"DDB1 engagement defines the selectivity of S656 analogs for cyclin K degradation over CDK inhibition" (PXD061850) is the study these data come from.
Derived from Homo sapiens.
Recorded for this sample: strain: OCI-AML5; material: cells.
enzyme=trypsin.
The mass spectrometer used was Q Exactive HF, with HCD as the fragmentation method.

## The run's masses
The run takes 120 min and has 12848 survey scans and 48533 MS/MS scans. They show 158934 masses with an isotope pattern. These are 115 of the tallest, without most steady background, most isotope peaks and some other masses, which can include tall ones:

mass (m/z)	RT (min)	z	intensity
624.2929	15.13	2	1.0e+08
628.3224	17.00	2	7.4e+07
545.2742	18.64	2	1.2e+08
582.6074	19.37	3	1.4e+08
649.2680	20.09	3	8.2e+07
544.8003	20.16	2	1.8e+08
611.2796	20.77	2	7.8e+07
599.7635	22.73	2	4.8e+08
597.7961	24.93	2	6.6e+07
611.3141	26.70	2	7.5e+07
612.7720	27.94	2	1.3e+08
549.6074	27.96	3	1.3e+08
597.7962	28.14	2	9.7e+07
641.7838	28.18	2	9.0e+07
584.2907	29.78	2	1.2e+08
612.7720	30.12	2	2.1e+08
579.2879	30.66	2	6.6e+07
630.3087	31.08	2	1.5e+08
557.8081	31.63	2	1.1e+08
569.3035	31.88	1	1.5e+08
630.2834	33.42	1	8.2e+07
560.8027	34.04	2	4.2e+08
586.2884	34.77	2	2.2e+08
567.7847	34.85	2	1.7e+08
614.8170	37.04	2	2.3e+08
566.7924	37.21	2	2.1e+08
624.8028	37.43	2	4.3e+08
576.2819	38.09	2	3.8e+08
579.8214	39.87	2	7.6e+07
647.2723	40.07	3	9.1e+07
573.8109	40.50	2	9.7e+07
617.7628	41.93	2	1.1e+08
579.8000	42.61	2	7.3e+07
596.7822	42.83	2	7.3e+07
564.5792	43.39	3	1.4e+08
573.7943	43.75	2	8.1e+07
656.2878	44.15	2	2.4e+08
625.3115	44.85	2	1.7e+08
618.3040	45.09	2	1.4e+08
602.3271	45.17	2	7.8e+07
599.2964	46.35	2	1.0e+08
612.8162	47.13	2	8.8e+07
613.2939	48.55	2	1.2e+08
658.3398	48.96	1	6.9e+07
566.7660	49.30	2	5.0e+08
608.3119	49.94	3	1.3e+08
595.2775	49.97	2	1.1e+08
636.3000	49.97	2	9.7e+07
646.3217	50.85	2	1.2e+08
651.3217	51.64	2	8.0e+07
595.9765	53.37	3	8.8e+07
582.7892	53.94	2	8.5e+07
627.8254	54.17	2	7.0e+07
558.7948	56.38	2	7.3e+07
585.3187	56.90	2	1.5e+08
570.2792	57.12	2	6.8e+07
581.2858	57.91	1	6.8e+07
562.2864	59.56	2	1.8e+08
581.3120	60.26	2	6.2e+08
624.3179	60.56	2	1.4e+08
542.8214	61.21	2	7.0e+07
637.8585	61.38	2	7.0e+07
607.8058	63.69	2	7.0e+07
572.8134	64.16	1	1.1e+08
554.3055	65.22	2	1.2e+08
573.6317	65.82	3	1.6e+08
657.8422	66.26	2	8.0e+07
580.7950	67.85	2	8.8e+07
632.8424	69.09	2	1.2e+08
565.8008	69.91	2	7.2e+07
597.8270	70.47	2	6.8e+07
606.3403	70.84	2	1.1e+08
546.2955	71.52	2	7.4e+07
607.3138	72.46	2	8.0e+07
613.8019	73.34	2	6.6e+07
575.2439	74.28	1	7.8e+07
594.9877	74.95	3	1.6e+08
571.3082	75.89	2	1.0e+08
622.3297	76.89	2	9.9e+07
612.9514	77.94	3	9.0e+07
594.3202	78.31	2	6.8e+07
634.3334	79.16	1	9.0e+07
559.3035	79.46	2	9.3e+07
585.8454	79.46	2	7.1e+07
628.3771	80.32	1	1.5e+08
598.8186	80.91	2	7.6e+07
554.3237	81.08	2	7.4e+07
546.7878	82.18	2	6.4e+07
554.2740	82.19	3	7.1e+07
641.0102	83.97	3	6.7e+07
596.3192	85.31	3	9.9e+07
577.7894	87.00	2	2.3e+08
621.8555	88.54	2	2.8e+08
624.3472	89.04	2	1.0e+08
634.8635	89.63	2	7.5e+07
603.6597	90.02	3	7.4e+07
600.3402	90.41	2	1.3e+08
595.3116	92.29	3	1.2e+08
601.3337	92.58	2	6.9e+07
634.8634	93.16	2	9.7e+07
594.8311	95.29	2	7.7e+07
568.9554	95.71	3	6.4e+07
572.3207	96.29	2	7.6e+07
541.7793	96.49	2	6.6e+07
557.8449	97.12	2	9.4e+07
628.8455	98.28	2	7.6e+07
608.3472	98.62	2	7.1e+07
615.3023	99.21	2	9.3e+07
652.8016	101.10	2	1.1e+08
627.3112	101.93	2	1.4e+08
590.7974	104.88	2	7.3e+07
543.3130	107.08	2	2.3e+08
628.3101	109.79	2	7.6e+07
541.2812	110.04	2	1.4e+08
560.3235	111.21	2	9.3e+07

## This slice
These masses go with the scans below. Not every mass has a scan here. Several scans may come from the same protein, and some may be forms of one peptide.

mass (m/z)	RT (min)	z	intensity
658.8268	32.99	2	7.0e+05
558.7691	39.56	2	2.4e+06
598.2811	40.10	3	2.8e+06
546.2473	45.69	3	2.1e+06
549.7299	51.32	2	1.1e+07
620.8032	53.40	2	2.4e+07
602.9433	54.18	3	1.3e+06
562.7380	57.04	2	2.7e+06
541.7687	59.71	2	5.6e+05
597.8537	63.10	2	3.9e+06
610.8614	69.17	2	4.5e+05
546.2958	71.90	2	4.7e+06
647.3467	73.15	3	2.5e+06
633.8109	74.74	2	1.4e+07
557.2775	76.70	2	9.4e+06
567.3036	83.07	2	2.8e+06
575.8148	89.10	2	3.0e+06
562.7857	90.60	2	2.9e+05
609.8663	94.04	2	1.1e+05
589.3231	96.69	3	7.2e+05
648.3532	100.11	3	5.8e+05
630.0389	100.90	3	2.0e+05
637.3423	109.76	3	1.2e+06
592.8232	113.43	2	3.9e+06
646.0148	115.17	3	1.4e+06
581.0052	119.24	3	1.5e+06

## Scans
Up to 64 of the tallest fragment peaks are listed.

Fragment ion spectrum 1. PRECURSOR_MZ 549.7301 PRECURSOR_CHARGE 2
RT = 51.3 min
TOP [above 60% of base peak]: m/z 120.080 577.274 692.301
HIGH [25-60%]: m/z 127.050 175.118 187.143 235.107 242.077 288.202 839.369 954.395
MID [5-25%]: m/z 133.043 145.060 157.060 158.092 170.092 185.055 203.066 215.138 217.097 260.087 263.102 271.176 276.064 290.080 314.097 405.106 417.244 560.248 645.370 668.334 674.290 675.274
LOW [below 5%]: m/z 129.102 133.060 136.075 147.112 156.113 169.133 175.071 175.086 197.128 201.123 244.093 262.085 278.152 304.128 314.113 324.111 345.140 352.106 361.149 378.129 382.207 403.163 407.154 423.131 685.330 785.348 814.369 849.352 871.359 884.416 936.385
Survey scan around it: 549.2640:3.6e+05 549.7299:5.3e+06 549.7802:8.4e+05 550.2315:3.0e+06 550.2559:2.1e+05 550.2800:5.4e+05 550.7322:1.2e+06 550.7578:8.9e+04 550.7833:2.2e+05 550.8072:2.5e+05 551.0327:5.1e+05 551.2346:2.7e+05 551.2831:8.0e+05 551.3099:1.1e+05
Matched peaks:
y(1) 175.118
y(2) 288.202
y(3) 417.244
y(4) 577.274
y(5) 692.301
y(6) 839.369
y(7) 954.395
b(2) 145.060
b(3) 260.087
b(4) 407.154
y(1)-NH3 158.092
y(2)-NH3 271.176
y(4)-NH3 560.248
y(5)-H2O 674.290
y(5)-NH3 675.274
y(7)-H2O 936.385
b(2)-H2O 127.050
b(3)-H2O 242.077
internal SD-CO 175.071
internal SD-H2O 185.055
internal SD 203.066
internal DF-CO 235.107
internal C(+57.02)E-CO 262.085
internal DF 263.102
internal DC(+57.02) 276.064
internal C(+57.02)E 290.080
internal DFD 378.129
internal C(+57.02)EL 403.163
internal DC(+57.02)E 405.106
internal FDC(+57.02) 423.131
F immonium 120.080
C(cam) immonium 133.043
Assignment: GSDFDC(+57.02)ELR
Estimated confidence: 0.99
Lower-ranked matches: none found

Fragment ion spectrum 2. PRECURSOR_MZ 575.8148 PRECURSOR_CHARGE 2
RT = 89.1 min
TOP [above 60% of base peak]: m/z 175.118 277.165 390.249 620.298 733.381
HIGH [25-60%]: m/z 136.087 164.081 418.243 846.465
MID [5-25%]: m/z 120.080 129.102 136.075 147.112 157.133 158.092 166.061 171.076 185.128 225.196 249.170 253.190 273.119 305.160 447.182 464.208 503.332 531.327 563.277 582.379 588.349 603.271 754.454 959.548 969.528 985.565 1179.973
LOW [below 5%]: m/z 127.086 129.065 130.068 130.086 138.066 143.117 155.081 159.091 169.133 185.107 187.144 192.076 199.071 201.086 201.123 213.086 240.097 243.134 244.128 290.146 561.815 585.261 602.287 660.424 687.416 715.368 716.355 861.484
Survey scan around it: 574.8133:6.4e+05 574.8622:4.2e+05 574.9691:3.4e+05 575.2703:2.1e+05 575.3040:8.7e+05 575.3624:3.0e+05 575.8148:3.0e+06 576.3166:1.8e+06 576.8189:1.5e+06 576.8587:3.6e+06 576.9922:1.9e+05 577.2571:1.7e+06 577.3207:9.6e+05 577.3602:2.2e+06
Matched peaks:
y(1) 175.118
y(2) 290.146
y(3) 418.243
y(4) 531.327
b(5) 620.298
b(6) 733.381
b(7) 861.484
y(1)-NH3 158.092
y(2)-NH3 273.119
b(5)-H2O 602.287
b(5)-NH3 603.271
b(6)-H2O 715.368
b(6)-NH3 716.355
Y immonium 136.075
Assignment: QKYAELKDR
Estimated confidence: 0.85
Lower-ranked matches: something unlisted [0.15]

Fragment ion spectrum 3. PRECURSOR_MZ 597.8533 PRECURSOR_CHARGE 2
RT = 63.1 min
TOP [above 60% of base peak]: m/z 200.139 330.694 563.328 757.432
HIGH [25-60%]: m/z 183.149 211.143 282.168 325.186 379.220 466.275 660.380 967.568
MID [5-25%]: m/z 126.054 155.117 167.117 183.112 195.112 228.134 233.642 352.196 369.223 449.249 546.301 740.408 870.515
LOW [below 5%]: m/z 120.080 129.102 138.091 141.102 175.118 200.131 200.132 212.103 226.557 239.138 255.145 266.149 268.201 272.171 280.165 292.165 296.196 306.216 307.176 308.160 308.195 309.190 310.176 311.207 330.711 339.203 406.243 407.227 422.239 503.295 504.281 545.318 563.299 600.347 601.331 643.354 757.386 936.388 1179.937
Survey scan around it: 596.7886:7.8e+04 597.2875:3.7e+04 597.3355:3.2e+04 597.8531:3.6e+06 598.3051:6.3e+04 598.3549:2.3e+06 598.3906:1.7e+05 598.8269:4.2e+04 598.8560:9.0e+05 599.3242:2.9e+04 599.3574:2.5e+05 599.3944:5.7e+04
Matched peaks:
y(1) 175.118
y(2) 272.171
y(3) 369.223
y(4) 466.275
y(5) 563.328
y(5)(2+) 282.168
y(6) 660.380
y(6)(2+) 330.694
y(7) 757.432
y(7)(2+) 379.220
y(8) 870.515
y(9) 967.568
b(2) 228.134
b(3) 325.186
y(2)-NH3 255.145
y(3)-NH3 352.196
y(4)-NH3 449.249
y(5)-NH3 546.301
y(6)-NH3 643.354
y(7)-NH3 740.408
b(3)-H2O 307.176
b(3)-NH3 308.160
a(2) 200.139
internal PP-CO 167.117
internal LP-CO 183.149
internal PP 195.112
internal LP 211.143
internal PPP 292.165
internal PLP 308.195
Assignment: NLPLPPPPPPR
Estimated confidence: 0.99
Lower-ranked matches: none found

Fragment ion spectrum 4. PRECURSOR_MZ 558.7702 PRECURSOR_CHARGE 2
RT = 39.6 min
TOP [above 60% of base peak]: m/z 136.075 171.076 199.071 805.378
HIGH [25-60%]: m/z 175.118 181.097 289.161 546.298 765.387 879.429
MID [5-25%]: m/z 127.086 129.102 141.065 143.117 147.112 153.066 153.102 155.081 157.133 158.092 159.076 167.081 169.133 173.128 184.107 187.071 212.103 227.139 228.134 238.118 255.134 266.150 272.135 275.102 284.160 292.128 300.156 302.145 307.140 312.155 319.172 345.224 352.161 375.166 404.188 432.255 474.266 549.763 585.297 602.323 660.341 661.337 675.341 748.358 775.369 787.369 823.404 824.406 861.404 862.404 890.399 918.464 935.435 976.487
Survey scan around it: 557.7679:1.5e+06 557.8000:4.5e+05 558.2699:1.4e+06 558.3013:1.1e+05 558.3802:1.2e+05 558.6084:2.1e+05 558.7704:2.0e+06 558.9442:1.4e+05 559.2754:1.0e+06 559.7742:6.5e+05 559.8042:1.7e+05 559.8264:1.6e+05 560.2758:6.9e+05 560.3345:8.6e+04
Matched peaks:
y(1) 175.118
y(3) 319.172
y(4) 432.255
y(5) 546.298
y(7) 748.358
y(8) 805.378
y(9) 918.464
b(2) 199.071
b(3) 312.155
y(1)-NH3 158.092
y(3)-NH3 302.145
y(8)-H2O 787.369
a(2) 171.076
a(3) 284.160
p-H2O(2+) 549.763
internal NI 228.134
Assignment: (+26.02)-DGLGSDNIGSR
Estimated confidence: 0.85
Lower-ranked matches: something unlisted [0.15]

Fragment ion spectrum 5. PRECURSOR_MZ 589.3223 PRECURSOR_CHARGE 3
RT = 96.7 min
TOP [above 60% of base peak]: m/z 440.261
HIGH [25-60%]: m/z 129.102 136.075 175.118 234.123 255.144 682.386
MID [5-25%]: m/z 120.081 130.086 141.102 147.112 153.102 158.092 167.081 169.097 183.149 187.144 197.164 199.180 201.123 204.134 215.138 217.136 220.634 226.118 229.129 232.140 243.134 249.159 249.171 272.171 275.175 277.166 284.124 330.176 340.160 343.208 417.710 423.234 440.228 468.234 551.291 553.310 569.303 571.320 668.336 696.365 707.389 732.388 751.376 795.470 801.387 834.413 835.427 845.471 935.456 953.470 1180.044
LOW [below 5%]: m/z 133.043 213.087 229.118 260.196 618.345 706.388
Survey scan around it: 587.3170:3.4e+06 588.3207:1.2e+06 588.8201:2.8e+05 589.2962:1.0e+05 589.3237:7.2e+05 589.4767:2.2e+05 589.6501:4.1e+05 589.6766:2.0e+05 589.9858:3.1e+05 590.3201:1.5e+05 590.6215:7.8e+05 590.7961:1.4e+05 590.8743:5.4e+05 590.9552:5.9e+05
Matched peaks:
y(1) 175.118
y(2) 272.171
y(3) 343.208
y(4) 440.261
y(4)(2+) 220.634
y(5) 569.303
y(6) 682.386
y(7) 795.470
b(2) 277.166
b(3) 440.228
b(4) 553.310
b(5) 668.336
y(1)-NH3 158.092
y(2)-NH3 255.144
y(4)-NH3 423.234
y(5)-H2O 551.291
b(6)-H2O 751.376
b(8)-H2O 953.470
a(2) 249.171
internal PA-CO 141.102
internal PA 169.097
internal TL-CO 187.144
internal LD-CO 201.123
internal TL 215.138
internal LD 229.118
internal IE 243.134
Y immonium 136.075
Assignment: (+26.02)-IHYLDTTTLIEPAPR
Estimated confidence: 0.90
Lower-ranked matches: none found

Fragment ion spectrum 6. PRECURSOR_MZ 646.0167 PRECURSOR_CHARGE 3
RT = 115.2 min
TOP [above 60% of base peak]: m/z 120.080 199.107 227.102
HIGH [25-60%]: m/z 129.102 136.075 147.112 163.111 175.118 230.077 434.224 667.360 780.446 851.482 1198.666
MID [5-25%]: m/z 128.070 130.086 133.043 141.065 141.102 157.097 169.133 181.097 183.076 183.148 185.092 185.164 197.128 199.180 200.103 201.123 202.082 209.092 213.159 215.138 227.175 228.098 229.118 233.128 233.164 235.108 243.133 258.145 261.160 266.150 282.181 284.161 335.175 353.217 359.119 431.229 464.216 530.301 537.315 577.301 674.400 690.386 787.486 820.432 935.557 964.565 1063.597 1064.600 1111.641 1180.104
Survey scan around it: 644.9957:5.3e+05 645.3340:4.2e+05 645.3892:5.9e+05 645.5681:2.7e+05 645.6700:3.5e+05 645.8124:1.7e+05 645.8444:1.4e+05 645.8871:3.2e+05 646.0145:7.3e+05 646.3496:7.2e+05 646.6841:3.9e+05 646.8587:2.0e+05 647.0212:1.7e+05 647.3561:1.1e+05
Matched peaks:
y(1) 175.118
y(4) 530.301
y(5) 667.360
y(6) 780.446
y(7) 851.482
y(8) 964.565
y(9) 1111.641
y(10) 1198.666
b(2) 227.102
b(2)-H2O 209.092
a(1) 128.070
a(2) 199.107
internal SPV-H2O 266.150
internal SPV 284.161
internal PVSF 431.229
F immonium 120.080
Assignment: (+26.02)-EAIDSPVSFLALHNQIR
Estimated confidence: 0.85
Lower-ranked matches: something unlisted [0.15]

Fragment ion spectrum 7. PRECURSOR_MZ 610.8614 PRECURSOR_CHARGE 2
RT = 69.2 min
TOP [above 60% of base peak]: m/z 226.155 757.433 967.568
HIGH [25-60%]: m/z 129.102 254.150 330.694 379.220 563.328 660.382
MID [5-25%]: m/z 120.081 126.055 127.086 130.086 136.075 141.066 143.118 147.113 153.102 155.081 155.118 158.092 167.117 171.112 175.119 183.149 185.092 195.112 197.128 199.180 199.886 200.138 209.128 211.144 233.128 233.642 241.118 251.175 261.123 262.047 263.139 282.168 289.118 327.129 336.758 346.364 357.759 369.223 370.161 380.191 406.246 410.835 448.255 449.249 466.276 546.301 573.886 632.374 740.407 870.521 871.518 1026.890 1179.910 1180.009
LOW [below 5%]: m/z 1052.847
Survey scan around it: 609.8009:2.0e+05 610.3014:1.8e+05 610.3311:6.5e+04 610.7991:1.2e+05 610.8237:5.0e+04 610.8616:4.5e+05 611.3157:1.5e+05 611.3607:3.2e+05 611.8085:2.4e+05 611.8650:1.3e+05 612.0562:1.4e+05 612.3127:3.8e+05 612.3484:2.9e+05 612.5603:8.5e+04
Against scan 3, this peptide measures about 26.02 Da heavier. The peaks in common include that scan's y(5), y(5)(2+), y(6), y(6)(2+), y(7), y(7)(2+), y(8) and y(9). Moved by the same mass: that scan's b(2) to 254.150.
Matched peaks:
y(1) 175.119
y(3) 369.223
y(4) 466.276
y(5) 563.328
y(5)(2+) 282.168
y(6) 660.382
y(6)(2+) 330.694
y(7) 757.433
y(7)(2+) 379.220
y(8) 870.521
y(9) 967.568
b(1) 141.066
b(2) 254.150
y(1)-NH3 158.092
y(4)-NH3 449.249
y(5)-NH3 546.301
y(7)-NH3 740.407
a(2) 226.155
internal PP-CO 167.117
internal LP-CO 183.149
internal PP 195.112
internal LP 211.144
y(8) 13C 871.518
Assignment: (+26.02)-NLPLPPPPPPR
Estimated confidence: 0.90
Lower-ranked matches: none found

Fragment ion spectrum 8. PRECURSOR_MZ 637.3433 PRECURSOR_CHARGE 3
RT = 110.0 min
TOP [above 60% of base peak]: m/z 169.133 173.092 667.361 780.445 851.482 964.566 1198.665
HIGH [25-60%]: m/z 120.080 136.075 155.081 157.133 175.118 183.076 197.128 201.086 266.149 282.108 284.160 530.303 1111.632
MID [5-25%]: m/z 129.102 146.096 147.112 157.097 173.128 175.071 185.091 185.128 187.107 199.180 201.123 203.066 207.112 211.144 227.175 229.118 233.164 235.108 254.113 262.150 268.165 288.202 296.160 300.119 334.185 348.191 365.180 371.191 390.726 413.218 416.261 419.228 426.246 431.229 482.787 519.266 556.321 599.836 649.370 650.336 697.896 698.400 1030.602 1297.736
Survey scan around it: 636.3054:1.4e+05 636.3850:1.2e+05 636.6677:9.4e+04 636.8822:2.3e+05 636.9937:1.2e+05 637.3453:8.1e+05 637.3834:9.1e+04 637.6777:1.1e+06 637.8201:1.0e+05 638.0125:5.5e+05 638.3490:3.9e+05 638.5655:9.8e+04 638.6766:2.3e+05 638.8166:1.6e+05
Relative to scan 6, this peptide measures about 26.02 Da lighter. Shared peaks include that scan's y(1), y(4), y(5), y(6), y(7), y(8), y(9) and y(10). Shifted by that mass: scan 6's b(2) to 201.086.
Matched peaks:
y(1) 175.118
y(2) 288.202
y(3) 416.261
y(4) 530.303
y(5) 667.361
y(5)(2+) 334.185
y(6) 780.445
y(6)(2+) 390.726
y(7) 851.482
y(7)(2+) 426.246
y(8) 964.566
y(8)(2+) 482.787
y(9) 1111.632
y(9)(2+) 556.321
y(10) 1198.665
y(10)(2+) 599.836
y(11) 1297.736
y(11)(2+) 649.370
y(12)(2+) 697.896
b(2) 201.086
y(5)-NH3 650.336
b(2)-H2O 183.076
b(3)-H2O 296.160
a(2) 173.092
internal SP-CO 157.097
internal AI-CO 157.133
internal PV-CO 169.133
internal DS-CO 175.071
internal SP 185.091
internal AI 185.128
internal VS 187.107
internal PV 197.128
internal ID-CO 201.123
internal DS 203.066
internal SF-CO 207.112
internal ID 229.118
internal SF 235.108
internal SPV-H2O 266.149
internal DSP-H2O 282.108
internal SPV 284.160
internal DSP 300.119
internal SFL 348.191
internal SPVS 371.191
internal SFLA 419.228
internal PVSF 431.229
F immonium 120.080
y(12)(2+) 13C 698.400
Assignment: EAIDSPVSFLALHNQIR
Estimated confidence: 0.99
Lower-ranked matches: none found

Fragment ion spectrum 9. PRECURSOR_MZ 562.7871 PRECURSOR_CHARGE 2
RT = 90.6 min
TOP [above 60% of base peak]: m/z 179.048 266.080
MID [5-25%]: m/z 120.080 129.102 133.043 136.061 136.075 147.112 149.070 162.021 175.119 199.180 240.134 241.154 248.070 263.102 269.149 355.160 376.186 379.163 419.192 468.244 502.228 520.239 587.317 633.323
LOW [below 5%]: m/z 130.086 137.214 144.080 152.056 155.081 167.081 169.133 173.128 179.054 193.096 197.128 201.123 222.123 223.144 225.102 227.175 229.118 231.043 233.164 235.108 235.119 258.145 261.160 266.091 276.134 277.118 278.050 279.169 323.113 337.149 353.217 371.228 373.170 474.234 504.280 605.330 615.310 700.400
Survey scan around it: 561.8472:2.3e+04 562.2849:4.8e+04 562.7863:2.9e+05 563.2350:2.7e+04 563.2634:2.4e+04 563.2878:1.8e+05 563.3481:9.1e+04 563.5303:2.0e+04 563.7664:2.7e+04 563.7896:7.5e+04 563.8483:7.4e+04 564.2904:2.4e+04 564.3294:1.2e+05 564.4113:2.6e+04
Matched peaks:
y(1) 179.048
y(2) 266.080
y(3) 379.163
y(5) 605.330
b(2) 258.145
b(3) 373.170
b(4) 520.239
b(5) 633.323
y(2)-H2O 248.070
y(4)-H2O 474.234
y(5)-H2O 587.317
b(2)-H2O 240.134
b(3)-H2O 355.160
b(4)-H2O 502.228
b(5)-H2O 615.310
internal LS-CO 173.128
internal II-CO 199.180
internal LS 201.123
internal II 227.175
internal FI-CO 233.164
internal DF-CO 235.108
internal FI 261.160
internal DF 263.102
internal DFI 376.186
internal KDFI 504.280
F immonium 120.080
C(cam) immonium 133.043
Assignment: EKDFIILSC(+57.02)
Estimated confidence: 0.99
Lower-ranked matches: none found

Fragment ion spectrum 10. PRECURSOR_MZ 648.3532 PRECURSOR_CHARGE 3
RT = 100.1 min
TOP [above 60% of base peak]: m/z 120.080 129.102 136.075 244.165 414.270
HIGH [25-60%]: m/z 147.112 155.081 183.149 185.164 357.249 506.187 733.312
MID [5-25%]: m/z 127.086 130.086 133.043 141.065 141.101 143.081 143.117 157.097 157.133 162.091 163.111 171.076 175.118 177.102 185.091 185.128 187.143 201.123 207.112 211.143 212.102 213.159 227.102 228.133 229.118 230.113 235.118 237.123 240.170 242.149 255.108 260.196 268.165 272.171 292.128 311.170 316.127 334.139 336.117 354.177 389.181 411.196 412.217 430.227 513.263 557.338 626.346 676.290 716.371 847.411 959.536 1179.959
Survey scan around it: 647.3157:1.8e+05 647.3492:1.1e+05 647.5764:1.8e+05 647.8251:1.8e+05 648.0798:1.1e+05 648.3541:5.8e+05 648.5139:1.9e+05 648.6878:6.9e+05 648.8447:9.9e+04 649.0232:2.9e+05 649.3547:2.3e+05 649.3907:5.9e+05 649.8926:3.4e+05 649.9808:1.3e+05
Matched peaks:
y(1) 147.112
y(2) 244.165
y(3) 357.249
b(2) 171.076
b(3) 334.139
b(5) 506.187
b(7) 676.290
b(8) 733.312
y(1)-H2O 129.102
y(1)-NH3 130.086
b(3)-H2O 316.127
a(2) 143.081
internal GGP 212.102
internal LGG 228.133
internal GPI 268.165
internal YGD 336.117
internal TTQV 430.227
Y immonium 136.075
Assignment: (+26.02)-GSYGDLGGPIITTQVTIPK
Estimated confidence: 0.90
Lower-ranked matches: none found

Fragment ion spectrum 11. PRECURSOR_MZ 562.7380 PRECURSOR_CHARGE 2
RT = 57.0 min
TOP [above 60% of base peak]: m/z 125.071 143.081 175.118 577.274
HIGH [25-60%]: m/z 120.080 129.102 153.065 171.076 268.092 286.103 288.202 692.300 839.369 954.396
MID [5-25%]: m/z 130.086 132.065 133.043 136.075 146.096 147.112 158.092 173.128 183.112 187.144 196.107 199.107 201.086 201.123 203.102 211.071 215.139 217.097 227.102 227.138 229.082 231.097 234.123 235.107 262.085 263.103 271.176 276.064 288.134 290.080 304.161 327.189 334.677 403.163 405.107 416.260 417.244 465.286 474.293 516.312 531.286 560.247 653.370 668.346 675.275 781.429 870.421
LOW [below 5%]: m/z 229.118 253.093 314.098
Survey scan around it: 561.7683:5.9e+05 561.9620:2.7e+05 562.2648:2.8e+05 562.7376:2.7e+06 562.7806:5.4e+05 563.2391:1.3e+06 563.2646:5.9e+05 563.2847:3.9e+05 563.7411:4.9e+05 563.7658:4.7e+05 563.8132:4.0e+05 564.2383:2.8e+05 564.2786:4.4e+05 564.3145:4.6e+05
Relative to scan 1, the neutral mass is about 26.02 Da heavier. Shared peaks include that scan's y(1), y(2), y(3), y(4), y(5), y(6) and y(7). Shifted by that mass: scan 1's b(2) to 171.076, b(3) to 286.103.
Matched peaks:
y(1) 175.118
y(2) 288.202
y(3) 417.244
y(4) 577.274
y(5) 692.300
y(6) 839.369
y(7) 954.396
b(2) 171.076
b(3) 286.103
y(1)-NH3 158.092
y(2)-NH3 271.176
y(4)-NH3 560.247
y(5)-NH3 675.275
b(2)-H2O 153.065
b(3)-H2O 268.092
a(2) 143.081
internal DF-CO 235.107
internal C(+57.02)E-CO 262.085
internal DF 263.103
internal DC(+57.02) 276.064
internal C(+57.02)E 290.080
internal C(+57.02)EL 403.163
internal DC(+57.02)E 405.107
F immonium 120.080
C(cam) immonium 133.043
Assignment: (+26.02)-GSDFDC(+57.02)ELR
Estimated confidence: 0.90
Lower-ranked matches: none found

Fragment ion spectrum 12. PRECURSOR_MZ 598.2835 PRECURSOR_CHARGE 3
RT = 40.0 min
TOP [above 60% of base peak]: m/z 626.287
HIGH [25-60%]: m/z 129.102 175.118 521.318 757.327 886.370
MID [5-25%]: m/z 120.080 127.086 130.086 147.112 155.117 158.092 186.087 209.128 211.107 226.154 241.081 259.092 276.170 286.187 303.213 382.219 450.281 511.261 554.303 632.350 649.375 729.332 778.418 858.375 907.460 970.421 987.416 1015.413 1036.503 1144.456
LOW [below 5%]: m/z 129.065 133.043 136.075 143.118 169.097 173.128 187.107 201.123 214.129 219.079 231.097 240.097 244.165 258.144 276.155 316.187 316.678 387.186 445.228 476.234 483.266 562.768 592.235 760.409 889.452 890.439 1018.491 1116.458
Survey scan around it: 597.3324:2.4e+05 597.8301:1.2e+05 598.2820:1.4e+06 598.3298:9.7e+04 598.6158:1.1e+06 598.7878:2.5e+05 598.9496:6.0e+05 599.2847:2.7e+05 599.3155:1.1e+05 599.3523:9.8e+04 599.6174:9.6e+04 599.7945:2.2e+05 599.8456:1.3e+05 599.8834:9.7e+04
Matched peaks:
y(1) 175.118
y(2) 303.213
y(3) 450.281
y(4) 521.318
y(5) 649.375
y(6) 778.418
y(7) 907.460
y(8) 1036.503
b(1) 214.129
b(3) 382.219
b(4) 511.261
b(5) 626.287
b(6) 757.327
b(7) 886.370
b(8) 1015.413
b(9) 1144.456
y(1)-NH3 158.092
y(2)-NH3 286.187
y(5)-NH3 632.350
y(5)-NH3(2+) 316.678
y(6)-H2O 760.409
y(7)-H2O 889.452
y(7)-NH3 890.439
y(7)-H2O(2+) 445.228
y(8)-H2O 1018.491
a(4) 483.266
a(6) 729.332
a(7) 858.375
a(8) 987.416
a(9) 1116.458
internal PA 169.097
internal EE-CO 231.097
internal EE-H2O 241.081
internal EE 259.092
internal FK 276.170
F immonium 120.080
Assignment: (+57.02)-RPAEDMEEEQAFKR
Estimated confidence: 0.85
Lower-ranked matches: something unlisted [0.15]

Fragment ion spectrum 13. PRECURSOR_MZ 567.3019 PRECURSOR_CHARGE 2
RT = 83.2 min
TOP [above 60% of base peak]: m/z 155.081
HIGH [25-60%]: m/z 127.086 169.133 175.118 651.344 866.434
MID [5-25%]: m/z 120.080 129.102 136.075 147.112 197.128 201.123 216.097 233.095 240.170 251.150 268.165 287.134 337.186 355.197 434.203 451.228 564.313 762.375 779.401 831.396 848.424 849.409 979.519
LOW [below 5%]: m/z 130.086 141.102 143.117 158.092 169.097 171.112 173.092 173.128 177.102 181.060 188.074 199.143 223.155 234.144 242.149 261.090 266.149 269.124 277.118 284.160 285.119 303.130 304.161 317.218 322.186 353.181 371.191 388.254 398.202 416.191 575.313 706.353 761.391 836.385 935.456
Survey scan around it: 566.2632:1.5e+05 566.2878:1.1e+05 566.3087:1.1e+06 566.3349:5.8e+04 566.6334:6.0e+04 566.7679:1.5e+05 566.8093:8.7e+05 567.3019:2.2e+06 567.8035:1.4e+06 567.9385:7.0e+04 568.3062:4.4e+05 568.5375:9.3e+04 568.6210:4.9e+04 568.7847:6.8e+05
Matched peaks:
y(1) 175.118
y(2) 304.161
y(3) 451.228
y(4) 564.313
y(5) 651.344
y(6) 779.401
y(7) 866.434
y(8) 979.519
b(2) 155.081
b(3) 268.165
b(4) 355.197
y(1)-NH3 158.092
y(2)-NH3 287.134
y(3)-NH3 434.203
y(6)-H2O 761.391
y(6)-NH3 762.375
y(7)-H2O 848.424
y(7)-NH3 849.409
b(4)-H2O 337.186
a(2) 127.086
a(3) 240.170
internal GL-CO 143.117
internal GL 171.112
internal LS-CO 173.128
internal LS 201.123
internal SQ 216.097
internal FE 277.118
internal SQS-H2O 285.119
internal SQS 303.130
F immonium 120.080
Assignment: (+26.02)-AGLSQSLFER
Estimated confidence: 0.85
Lower-ranked matches: something unlisted [0.15]

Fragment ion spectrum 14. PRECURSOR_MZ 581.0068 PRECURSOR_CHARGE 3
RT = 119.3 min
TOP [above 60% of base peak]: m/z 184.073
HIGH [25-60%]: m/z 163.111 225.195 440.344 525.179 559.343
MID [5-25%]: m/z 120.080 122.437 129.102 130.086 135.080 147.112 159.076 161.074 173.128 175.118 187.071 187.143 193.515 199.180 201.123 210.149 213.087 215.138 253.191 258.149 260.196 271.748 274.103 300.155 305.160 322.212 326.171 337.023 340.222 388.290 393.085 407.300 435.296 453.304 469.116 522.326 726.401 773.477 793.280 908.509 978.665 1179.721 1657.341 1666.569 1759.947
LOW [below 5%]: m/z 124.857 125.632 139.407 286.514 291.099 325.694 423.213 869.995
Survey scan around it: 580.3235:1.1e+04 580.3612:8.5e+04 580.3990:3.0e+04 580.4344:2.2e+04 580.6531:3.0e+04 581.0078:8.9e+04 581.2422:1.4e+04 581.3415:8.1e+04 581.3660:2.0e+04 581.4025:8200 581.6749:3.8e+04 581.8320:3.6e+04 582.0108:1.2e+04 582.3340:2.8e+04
Matched peaks:
y(1) 147.112
y(2) 260.196
y(3)(2+) 187.143
y(5) 559.343
y(7) 773.477
b(2) 253.191
b(3) 340.222
b(4) 453.304
b(7) 726.401
y(1)-H2O 129.102
y(1)-NH3 130.086
b(3)-H2O 322.212
b(4)-H2O 435.296
b(5)-H2O 522.326
a(2) 225.195
internal SAD 274.103
internal ADI 300.155
Assignment: (+26.02)-ILSISADIETIGEILK
Estimated confidence: 0.85
Lower-ranked matches: something unlisted [0.15]

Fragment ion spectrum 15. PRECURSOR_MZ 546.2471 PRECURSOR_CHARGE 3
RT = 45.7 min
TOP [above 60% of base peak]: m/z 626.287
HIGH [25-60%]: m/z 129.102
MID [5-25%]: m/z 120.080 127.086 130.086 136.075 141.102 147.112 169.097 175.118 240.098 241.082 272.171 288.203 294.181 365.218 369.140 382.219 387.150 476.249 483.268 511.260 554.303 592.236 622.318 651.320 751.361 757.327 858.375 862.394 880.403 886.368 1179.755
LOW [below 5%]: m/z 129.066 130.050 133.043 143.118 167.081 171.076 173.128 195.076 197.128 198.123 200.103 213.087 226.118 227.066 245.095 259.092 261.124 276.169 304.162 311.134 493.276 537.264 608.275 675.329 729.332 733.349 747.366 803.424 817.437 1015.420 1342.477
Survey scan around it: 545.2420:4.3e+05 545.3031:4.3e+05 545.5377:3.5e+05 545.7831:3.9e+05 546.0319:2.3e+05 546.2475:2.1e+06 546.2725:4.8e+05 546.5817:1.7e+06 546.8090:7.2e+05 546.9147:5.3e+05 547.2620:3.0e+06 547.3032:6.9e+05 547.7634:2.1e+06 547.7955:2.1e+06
Against scan 12, the neutral mass is about 156.11 Da lighter. Shared peaks include that scan's b(3), b(4), b(5), b(6), b(7) and b(8). Shifted by that mass: scan 12's y(3) to 294.181 (y(2) here), y(4) to 365.218 (y(3) here), y(5) to 493.276 (y(4) here), y(6) to 622.318 (y(5) here), y(7) to 751.361 (y(6) here).
Matched peaks:
y(1) 147.112
y(2) 294.181
y(3) 365.218
y(4) 493.276
y(5) 622.318
y(6) 751.361
y(7) 880.403
b(3) 382.219
b(4) 511.260
b(5) 626.287
b(6) 757.327
b(7) 886.368
b(8) 1015.420
y(1)-H2O 129.102
y(1)-NH3 130.086
y(2)-H2O 276.169
y(4)-NH3 476.249
y(6)-H2O 733.349
y(7)-H2O 862.394
b(5)-H2O 608.275
a(4) 483.268
a(6) 729.332
a(7) 858.375
internal PA-CO 141.102
internal PA 169.097
internal QA 200.103
internal EE-H2O 241.082
internal EE 259.092
internal EEQ-H2O 369.140
internal EEQ 387.150
F immonium 120.080
Assignment: (+57.02)-RPAEDMEEEQAFK
Estimated confidence: 0.70
Lower-ranked matches: something unlisted [0.30]

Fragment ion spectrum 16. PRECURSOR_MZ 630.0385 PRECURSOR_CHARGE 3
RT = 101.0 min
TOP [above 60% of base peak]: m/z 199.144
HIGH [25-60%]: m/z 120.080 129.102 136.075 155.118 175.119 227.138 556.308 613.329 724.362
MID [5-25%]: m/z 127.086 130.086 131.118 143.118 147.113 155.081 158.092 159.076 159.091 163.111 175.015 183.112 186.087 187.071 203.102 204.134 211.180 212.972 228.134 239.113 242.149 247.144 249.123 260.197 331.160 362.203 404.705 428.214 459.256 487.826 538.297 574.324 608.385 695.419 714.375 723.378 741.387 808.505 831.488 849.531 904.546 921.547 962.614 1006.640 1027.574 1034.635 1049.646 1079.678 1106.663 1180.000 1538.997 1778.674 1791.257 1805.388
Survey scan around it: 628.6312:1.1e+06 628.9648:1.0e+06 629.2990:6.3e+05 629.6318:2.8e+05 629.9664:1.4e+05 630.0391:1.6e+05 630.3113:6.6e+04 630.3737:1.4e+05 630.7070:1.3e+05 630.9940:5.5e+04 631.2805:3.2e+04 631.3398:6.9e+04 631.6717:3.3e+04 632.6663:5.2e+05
Matched peaks:
y(1) 147.113
y(2) 204.134
y(4) 362.203
y(5) 459.256
y(6) 556.308
y(7) 613.329
y(8) 741.387
y(16)(2+) 831.488
b(2) 227.138
b(8) 921.547
b(9) 1034.635
y(1)-H2O 129.102
y(1)-NH3 130.086
y(6)-H2O 538.297
y(8)-H2O 723.378
y(8)-NH3 724.362
a(2) 199.144
a(9) 1006.640
Assignment: (+26.02)-TVLQRPLSLIQGPPGTGK
Estimated confidence: 0.85
Lower-ranked matches: something unlisted [0.15]

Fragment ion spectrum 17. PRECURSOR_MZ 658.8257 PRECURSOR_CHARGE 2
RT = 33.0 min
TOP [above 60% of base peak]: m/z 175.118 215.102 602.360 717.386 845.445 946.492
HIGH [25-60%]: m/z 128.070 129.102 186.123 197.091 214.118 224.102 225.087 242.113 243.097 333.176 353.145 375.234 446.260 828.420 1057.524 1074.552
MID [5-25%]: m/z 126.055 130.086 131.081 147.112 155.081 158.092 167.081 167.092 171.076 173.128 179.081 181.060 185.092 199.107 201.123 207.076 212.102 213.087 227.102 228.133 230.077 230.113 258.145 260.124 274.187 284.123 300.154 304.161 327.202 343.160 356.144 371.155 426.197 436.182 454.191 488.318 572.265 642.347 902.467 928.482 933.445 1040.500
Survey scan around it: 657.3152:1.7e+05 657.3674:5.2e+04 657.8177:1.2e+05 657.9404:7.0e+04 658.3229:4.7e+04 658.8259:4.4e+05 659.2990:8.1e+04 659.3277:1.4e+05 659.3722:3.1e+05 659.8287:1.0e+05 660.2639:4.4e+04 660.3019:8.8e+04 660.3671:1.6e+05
Matched peaks:
y(1) 175.118
y(2) 274.187
y(3) 375.234
y(4) 488.318
y(5) 602.360
y(6) 717.386
y(7) 845.445
y(8) 946.492
y(9) 1074.552
b(2) 243.097
b(3) 371.155
y(1)-NH3 158.092
y(7)-NH3 828.420
y(8)-H2O 928.482
y(9)-NH3 1057.524
b(2)-H2O 225.087
b(3)-H2O 353.145
b(4)-H2O 454.191
a(1) 128.070
a(2) 215.102
a(3) 343.160
internal TV-CO 173.128
internal TV 201.123
internal QT-H2O 212.102
internal NI 228.133
internal DN 230.077
internal QT 230.113
Assignment: (+26.02)-ESQTQDNITVR
Estimated confidence: 0.85
Lower-ranked matches: something unlisted [0.15]

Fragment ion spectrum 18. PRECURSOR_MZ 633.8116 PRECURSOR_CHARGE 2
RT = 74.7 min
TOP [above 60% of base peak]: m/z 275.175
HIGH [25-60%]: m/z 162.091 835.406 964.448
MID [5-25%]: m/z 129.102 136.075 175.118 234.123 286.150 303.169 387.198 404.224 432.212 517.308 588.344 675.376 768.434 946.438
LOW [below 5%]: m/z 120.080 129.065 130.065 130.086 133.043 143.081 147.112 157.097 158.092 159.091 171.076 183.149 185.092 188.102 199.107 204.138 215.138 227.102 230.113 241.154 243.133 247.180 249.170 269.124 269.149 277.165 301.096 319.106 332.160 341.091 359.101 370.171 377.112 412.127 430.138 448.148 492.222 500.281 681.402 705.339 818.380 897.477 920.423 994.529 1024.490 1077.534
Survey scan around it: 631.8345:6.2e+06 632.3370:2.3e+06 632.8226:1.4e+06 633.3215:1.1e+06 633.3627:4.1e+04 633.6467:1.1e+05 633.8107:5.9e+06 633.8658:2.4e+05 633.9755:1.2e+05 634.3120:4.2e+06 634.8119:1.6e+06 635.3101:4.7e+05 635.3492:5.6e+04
Matched peaks:
y(1) 175.118
y(3) 404.224
y(4) 517.308
y(5) 588.344
y(6) 675.376
y(7) 835.406
y(9) 1077.534
b(2) 303.169
b(3) 432.212
b(8) 964.448
y(1)-NH3 158.092
y(2)-NH3 286.150
y(3)-NH3 387.198
y(4)-NH3 500.281
y(7)-NH3 818.380
b(8)-H2O 946.438
a(1) 162.091
a(2) 275.175
internal LT 215.138
internal TQ 230.113
internal LE 243.133
internal C(+57.02)SA-H2O 301.096
internal C(+57.02)SA 319.106
internal EC(+57.02)S-H2O 359.101
internal EC(+57.02)S 377.112
internal EC(+57.02)SA 448.148
C(cam) immonium 133.043
Y immonium 136.075
Assignment: (+26.02)-YLEC(+57.02)SALTQR
Estimated confidence: 0.85
Lower-ranked matches: something unlisted [0.15]

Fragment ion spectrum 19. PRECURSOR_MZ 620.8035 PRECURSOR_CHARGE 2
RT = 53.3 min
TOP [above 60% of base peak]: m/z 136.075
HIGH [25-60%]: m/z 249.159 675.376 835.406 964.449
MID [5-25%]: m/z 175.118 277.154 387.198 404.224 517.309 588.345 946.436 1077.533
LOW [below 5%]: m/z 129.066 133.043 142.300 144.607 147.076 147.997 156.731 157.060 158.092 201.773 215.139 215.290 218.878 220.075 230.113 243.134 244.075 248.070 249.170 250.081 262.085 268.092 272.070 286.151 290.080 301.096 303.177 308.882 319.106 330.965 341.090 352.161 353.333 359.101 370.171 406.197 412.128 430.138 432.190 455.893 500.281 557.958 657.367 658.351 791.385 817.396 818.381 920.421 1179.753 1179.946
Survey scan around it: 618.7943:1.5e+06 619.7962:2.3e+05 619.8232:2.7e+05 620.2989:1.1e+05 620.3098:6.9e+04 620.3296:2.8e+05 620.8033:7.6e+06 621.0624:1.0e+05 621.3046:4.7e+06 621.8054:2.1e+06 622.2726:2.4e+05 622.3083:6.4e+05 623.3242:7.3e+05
Against scan 18, the neutral mass is about 26.02 Da lighter. Recurring here: that scan's y(1), y(3), y(4), y(5), y(6), y(7) and y(9). Shifted by that mass: that scan's b(2) to 277.154, b(3) to 406.197.
Matched peaks:
y(1) 175.118
y(2) 303.177
y(3) 404.224
y(4) 517.309
y(5) 588.345
y(6) 675.376
y(7) 835.406
y(8) 964.449
y(9) 1077.533
b(2) 277.154
b(3) 406.197
y(1)-NH3 158.092
y(2)-NH3 286.151
y(3)-NH3 387.198
y(4)-NH3 500.281
y(6)-H2O 657.367
y(6)-NH3 658.351
y(7)-H2O 817.396
y(7)-NH3 818.381
y(8)-H2O 946.436
b(8)-H2O 920.421
a(2) 249.159
internal LT 215.139
internal C(+57.02)S-CO 220.075
internal TQ 230.113
internal LE 243.134
internal C(+57.02)S 248.070
internal EC(+57.02)-CO 262.085
internal EC(+57.02)-H2O 272.070
internal EC(+57.02) 290.080
internal C(+57.02)SA-H2O 301.096
internal C(+57.02)SA 319.106
internal C(+57.02)SAL 432.190
C(cam) immonium 133.043
Y immonium 136.075
Assignment: YLEC(+57.02)SALTQR
Estimated confidence: 0.99
Lower-ranked matches: none found

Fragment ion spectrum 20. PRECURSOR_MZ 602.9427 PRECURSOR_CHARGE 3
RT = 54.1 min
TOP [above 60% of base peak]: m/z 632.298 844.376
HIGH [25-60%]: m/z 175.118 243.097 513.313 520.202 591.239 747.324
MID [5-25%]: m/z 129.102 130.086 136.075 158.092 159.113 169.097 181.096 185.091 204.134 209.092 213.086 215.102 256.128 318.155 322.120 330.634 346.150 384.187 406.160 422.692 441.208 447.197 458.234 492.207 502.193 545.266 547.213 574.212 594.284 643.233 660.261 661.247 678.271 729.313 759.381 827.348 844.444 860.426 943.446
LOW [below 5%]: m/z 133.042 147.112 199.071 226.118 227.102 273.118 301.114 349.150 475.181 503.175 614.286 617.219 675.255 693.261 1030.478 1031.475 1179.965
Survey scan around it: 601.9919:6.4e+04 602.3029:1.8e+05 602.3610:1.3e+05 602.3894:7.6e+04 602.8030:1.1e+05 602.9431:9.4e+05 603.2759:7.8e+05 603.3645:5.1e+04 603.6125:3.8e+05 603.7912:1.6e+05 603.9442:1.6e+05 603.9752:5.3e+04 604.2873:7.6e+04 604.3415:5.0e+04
Matched peaks:
y(1) 175.118
y(4) 458.234
y(5) 545.266
y(6) 632.298
y(7) 747.324
y(8) 844.376
y(8)(2+) 422.692
y(9) 943.446
y(10) 1030.478
b(2) 243.097
b(3) 406.160
b(4) 520.202
b(5) 591.239
b(6) 678.271
y(1)-NH3 158.092
y(3)-NH3 384.187
y(4)-NH3 441.208
y(6)-H2O 614.286
y(7)-H2O 729.313
y(8)-NH3 827.348
b(4)-H2O 502.193
b(4)-NH3 503.175
b(5)-NH3 574.212
b(6)-H2O 660.261
b(6)-NH3 661.247
a(2) 215.102
a(4) 492.207
internal PD-CO 185.091
internal PE-H2O 209.092
internal PD 213.086
internal PE 227.102
internal NAS 273.118
internal YNA 349.150
Y immonium 136.075
y(10) 13C 1031.475
Assignment: (+26.02)-TDYNASVSVPDSSGPER
Estimated confidence: 0.85
Lower-ranked matches: something unlisted [0.15]

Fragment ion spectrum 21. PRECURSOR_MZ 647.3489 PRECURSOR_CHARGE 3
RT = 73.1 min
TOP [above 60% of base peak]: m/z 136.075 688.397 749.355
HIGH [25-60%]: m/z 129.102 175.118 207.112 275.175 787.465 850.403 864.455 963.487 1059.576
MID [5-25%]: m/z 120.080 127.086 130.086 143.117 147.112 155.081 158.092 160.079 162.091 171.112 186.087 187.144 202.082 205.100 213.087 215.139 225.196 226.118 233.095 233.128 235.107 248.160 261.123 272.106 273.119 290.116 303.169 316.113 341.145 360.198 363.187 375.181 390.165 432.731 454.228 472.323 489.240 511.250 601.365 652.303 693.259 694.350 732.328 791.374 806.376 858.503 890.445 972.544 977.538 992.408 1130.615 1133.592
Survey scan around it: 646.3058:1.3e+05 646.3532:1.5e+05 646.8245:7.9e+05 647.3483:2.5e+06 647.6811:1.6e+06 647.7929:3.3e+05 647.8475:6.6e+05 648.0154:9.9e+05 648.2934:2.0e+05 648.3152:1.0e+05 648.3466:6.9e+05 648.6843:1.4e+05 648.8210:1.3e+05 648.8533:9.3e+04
Matched peaks:
y(1) 175.118
y(3) 360.198
y(4) 489.240
y(5) 652.303
y(6) 749.355
y(6)(2+) 375.181
y(7) 850.403
y(8) 963.487
y(10) 1133.592
b(2) 155.081
b(3) 226.118
b(7) 694.350
b(9) 864.455
b(9)(2+) 432.731
b(10) 977.538
y(1)-NH3 158.092
y(6)-NH3 732.328
a(2) 127.086
internal IG-CO 143.117
internal IG 171.112
internal GQ 186.087
internal IT-CO 187.144
internal PD 213.087
internal IT 215.139
internal PY-CO 233.128
internal PY 261.123
internal PDQ 341.145
internal PYE 390.165
internal PDQI 454.228
internal PDQIG 511.250
Y immonium 136.075
Assignment: (+26.02)-AGAKPDQIGIITPYEGQR
Estimated confidence: 0.85
Lower-ranked matches: something unlisted [0.15]

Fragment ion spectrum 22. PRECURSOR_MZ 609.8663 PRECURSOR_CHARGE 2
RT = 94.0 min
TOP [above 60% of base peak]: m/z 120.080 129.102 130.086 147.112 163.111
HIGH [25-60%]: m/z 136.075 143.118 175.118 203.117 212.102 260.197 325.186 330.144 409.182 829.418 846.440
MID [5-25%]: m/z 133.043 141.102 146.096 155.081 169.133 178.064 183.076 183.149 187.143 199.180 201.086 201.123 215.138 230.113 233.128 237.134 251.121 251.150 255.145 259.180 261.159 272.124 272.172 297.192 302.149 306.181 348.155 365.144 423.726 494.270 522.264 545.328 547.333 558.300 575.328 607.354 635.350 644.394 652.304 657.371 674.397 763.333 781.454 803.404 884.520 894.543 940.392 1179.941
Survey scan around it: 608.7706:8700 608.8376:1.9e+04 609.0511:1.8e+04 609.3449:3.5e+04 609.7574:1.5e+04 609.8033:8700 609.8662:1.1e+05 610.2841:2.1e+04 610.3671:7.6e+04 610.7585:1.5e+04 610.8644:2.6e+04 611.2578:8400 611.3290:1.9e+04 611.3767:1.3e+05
Matched peaks:
y(1) 147.112
y(2) 260.197
y(5) 545.328
y(6) 644.394
y(7) 781.454
y(8) 894.543
b(1) 155.081
b(2) 212.102
b(3) 325.186
b(5) 575.328
b(6) 674.397
b(8) 846.440
b(8)(2+) 423.726
y(1)-H2O 129.102
y(1)-NH3 130.086
b(5)-NH3 558.300
b(6)-NH3 657.371
b(8)-NH3 829.418
a(3) 297.192
a(5) 547.333
internal VGD 272.124
internal HVGD 409.182
Assignment: (+26.02)-QGLLHVGDIIK
Estimated confidence: 0.90
Lower-ranked matches: none found

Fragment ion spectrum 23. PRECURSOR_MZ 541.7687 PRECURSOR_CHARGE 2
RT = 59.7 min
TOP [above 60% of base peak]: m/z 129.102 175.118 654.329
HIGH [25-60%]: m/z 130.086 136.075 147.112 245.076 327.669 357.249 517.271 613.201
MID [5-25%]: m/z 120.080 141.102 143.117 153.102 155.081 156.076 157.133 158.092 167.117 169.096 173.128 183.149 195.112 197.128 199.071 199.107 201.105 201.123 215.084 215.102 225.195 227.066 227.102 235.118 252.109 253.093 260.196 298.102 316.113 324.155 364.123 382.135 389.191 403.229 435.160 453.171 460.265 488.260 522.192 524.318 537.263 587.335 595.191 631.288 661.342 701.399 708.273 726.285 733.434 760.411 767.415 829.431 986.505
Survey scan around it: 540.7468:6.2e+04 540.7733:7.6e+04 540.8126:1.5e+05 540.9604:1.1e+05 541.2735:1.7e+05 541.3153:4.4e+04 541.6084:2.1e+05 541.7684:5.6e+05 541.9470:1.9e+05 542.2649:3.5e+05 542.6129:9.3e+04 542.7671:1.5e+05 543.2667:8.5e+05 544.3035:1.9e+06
Matched peaks: none
Assignment: no confident match

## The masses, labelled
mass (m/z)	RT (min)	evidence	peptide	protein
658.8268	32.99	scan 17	(+26.02)-ESQTQDNITVR	UPF1
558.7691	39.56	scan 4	(+26.02)-DGLGSDNIGSR	RBM10
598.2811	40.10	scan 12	(+57.02)-RPAEDMEEEQAFKR	HNRNPK
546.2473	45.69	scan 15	(+57.02)-RPAEDMEEEQAFK (uncertain)	HNRNPK, if the peptide is right
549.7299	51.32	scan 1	GSDFDC(+57.02)ELR	HNRNPK
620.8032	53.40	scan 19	YLEC(+57.02)SALTQR	RAC1 (or a close relative)
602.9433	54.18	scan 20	(+26.02)-TDYNASVSVPDSSGPER	HNRNPK
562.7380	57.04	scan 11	(+26.02)-GSDFDC(+57.02)ELR	HNRNPK
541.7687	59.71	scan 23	no label	-
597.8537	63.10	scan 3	NLPLPPPPPPR	HNRNPK
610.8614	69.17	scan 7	(+26.02)-NLPLPPPPPPR	HNRNPK
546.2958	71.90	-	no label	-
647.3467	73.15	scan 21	(+26.02)-AGAKPDQIGIITPYEGQR	UPF1
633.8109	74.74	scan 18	(+26.02)-YLEC(+57.02)SALTQR	RAC1 (or a close relative)
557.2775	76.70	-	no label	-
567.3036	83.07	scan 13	(+26.02)-AGLSQSLFER	UPF1
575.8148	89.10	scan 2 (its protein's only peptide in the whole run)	QKYAELKDR	LAMB3 (rests on one peptide)
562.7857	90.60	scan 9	EKDFIILSC(+57.02)	UPF1
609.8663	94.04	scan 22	(+26.02)-QGLLHVGDIIK	PALS2 (or a close relative)
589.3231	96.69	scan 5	(+26.02)-IHYLDTTTLIEPAPR	CRKL
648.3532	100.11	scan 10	(+26.02)-GSYGDLGGPIITTQVTIPK	HNRNPK
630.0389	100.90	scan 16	(+26.02)-TVLQRPLSLIQGPPGTGK	UPF1
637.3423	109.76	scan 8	EAIDSPVSFLALHNQIR	UPF1
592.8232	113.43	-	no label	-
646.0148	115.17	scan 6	(+26.02)-EAIDSPVSFLALHNQIR	UPF1
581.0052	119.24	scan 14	(+26.02)-ILSISADIETIGEILK	HNRNPK

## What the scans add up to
- Scans 1, 3, 7, 10, 11, 12, 14 and 20: 6 peptides of Heterogeneous nuclear ribonucleoprotein K (HNRNPK, P61978). These scans cover residues 22-35, 70-102, 140-148, 306-316 and 378-396 of its 463 residues. Scan 15 may belong here too.
- Scans 6, 8, 9, 13, 16, 17 and 21: 6 peptides of Regulator of nonsense transcripts 1 (UPF1, Q92900). These scans cover residues 322-332, 492-509, 561-577, 689-698, 794-811 and 844-852 of its 1129 residues.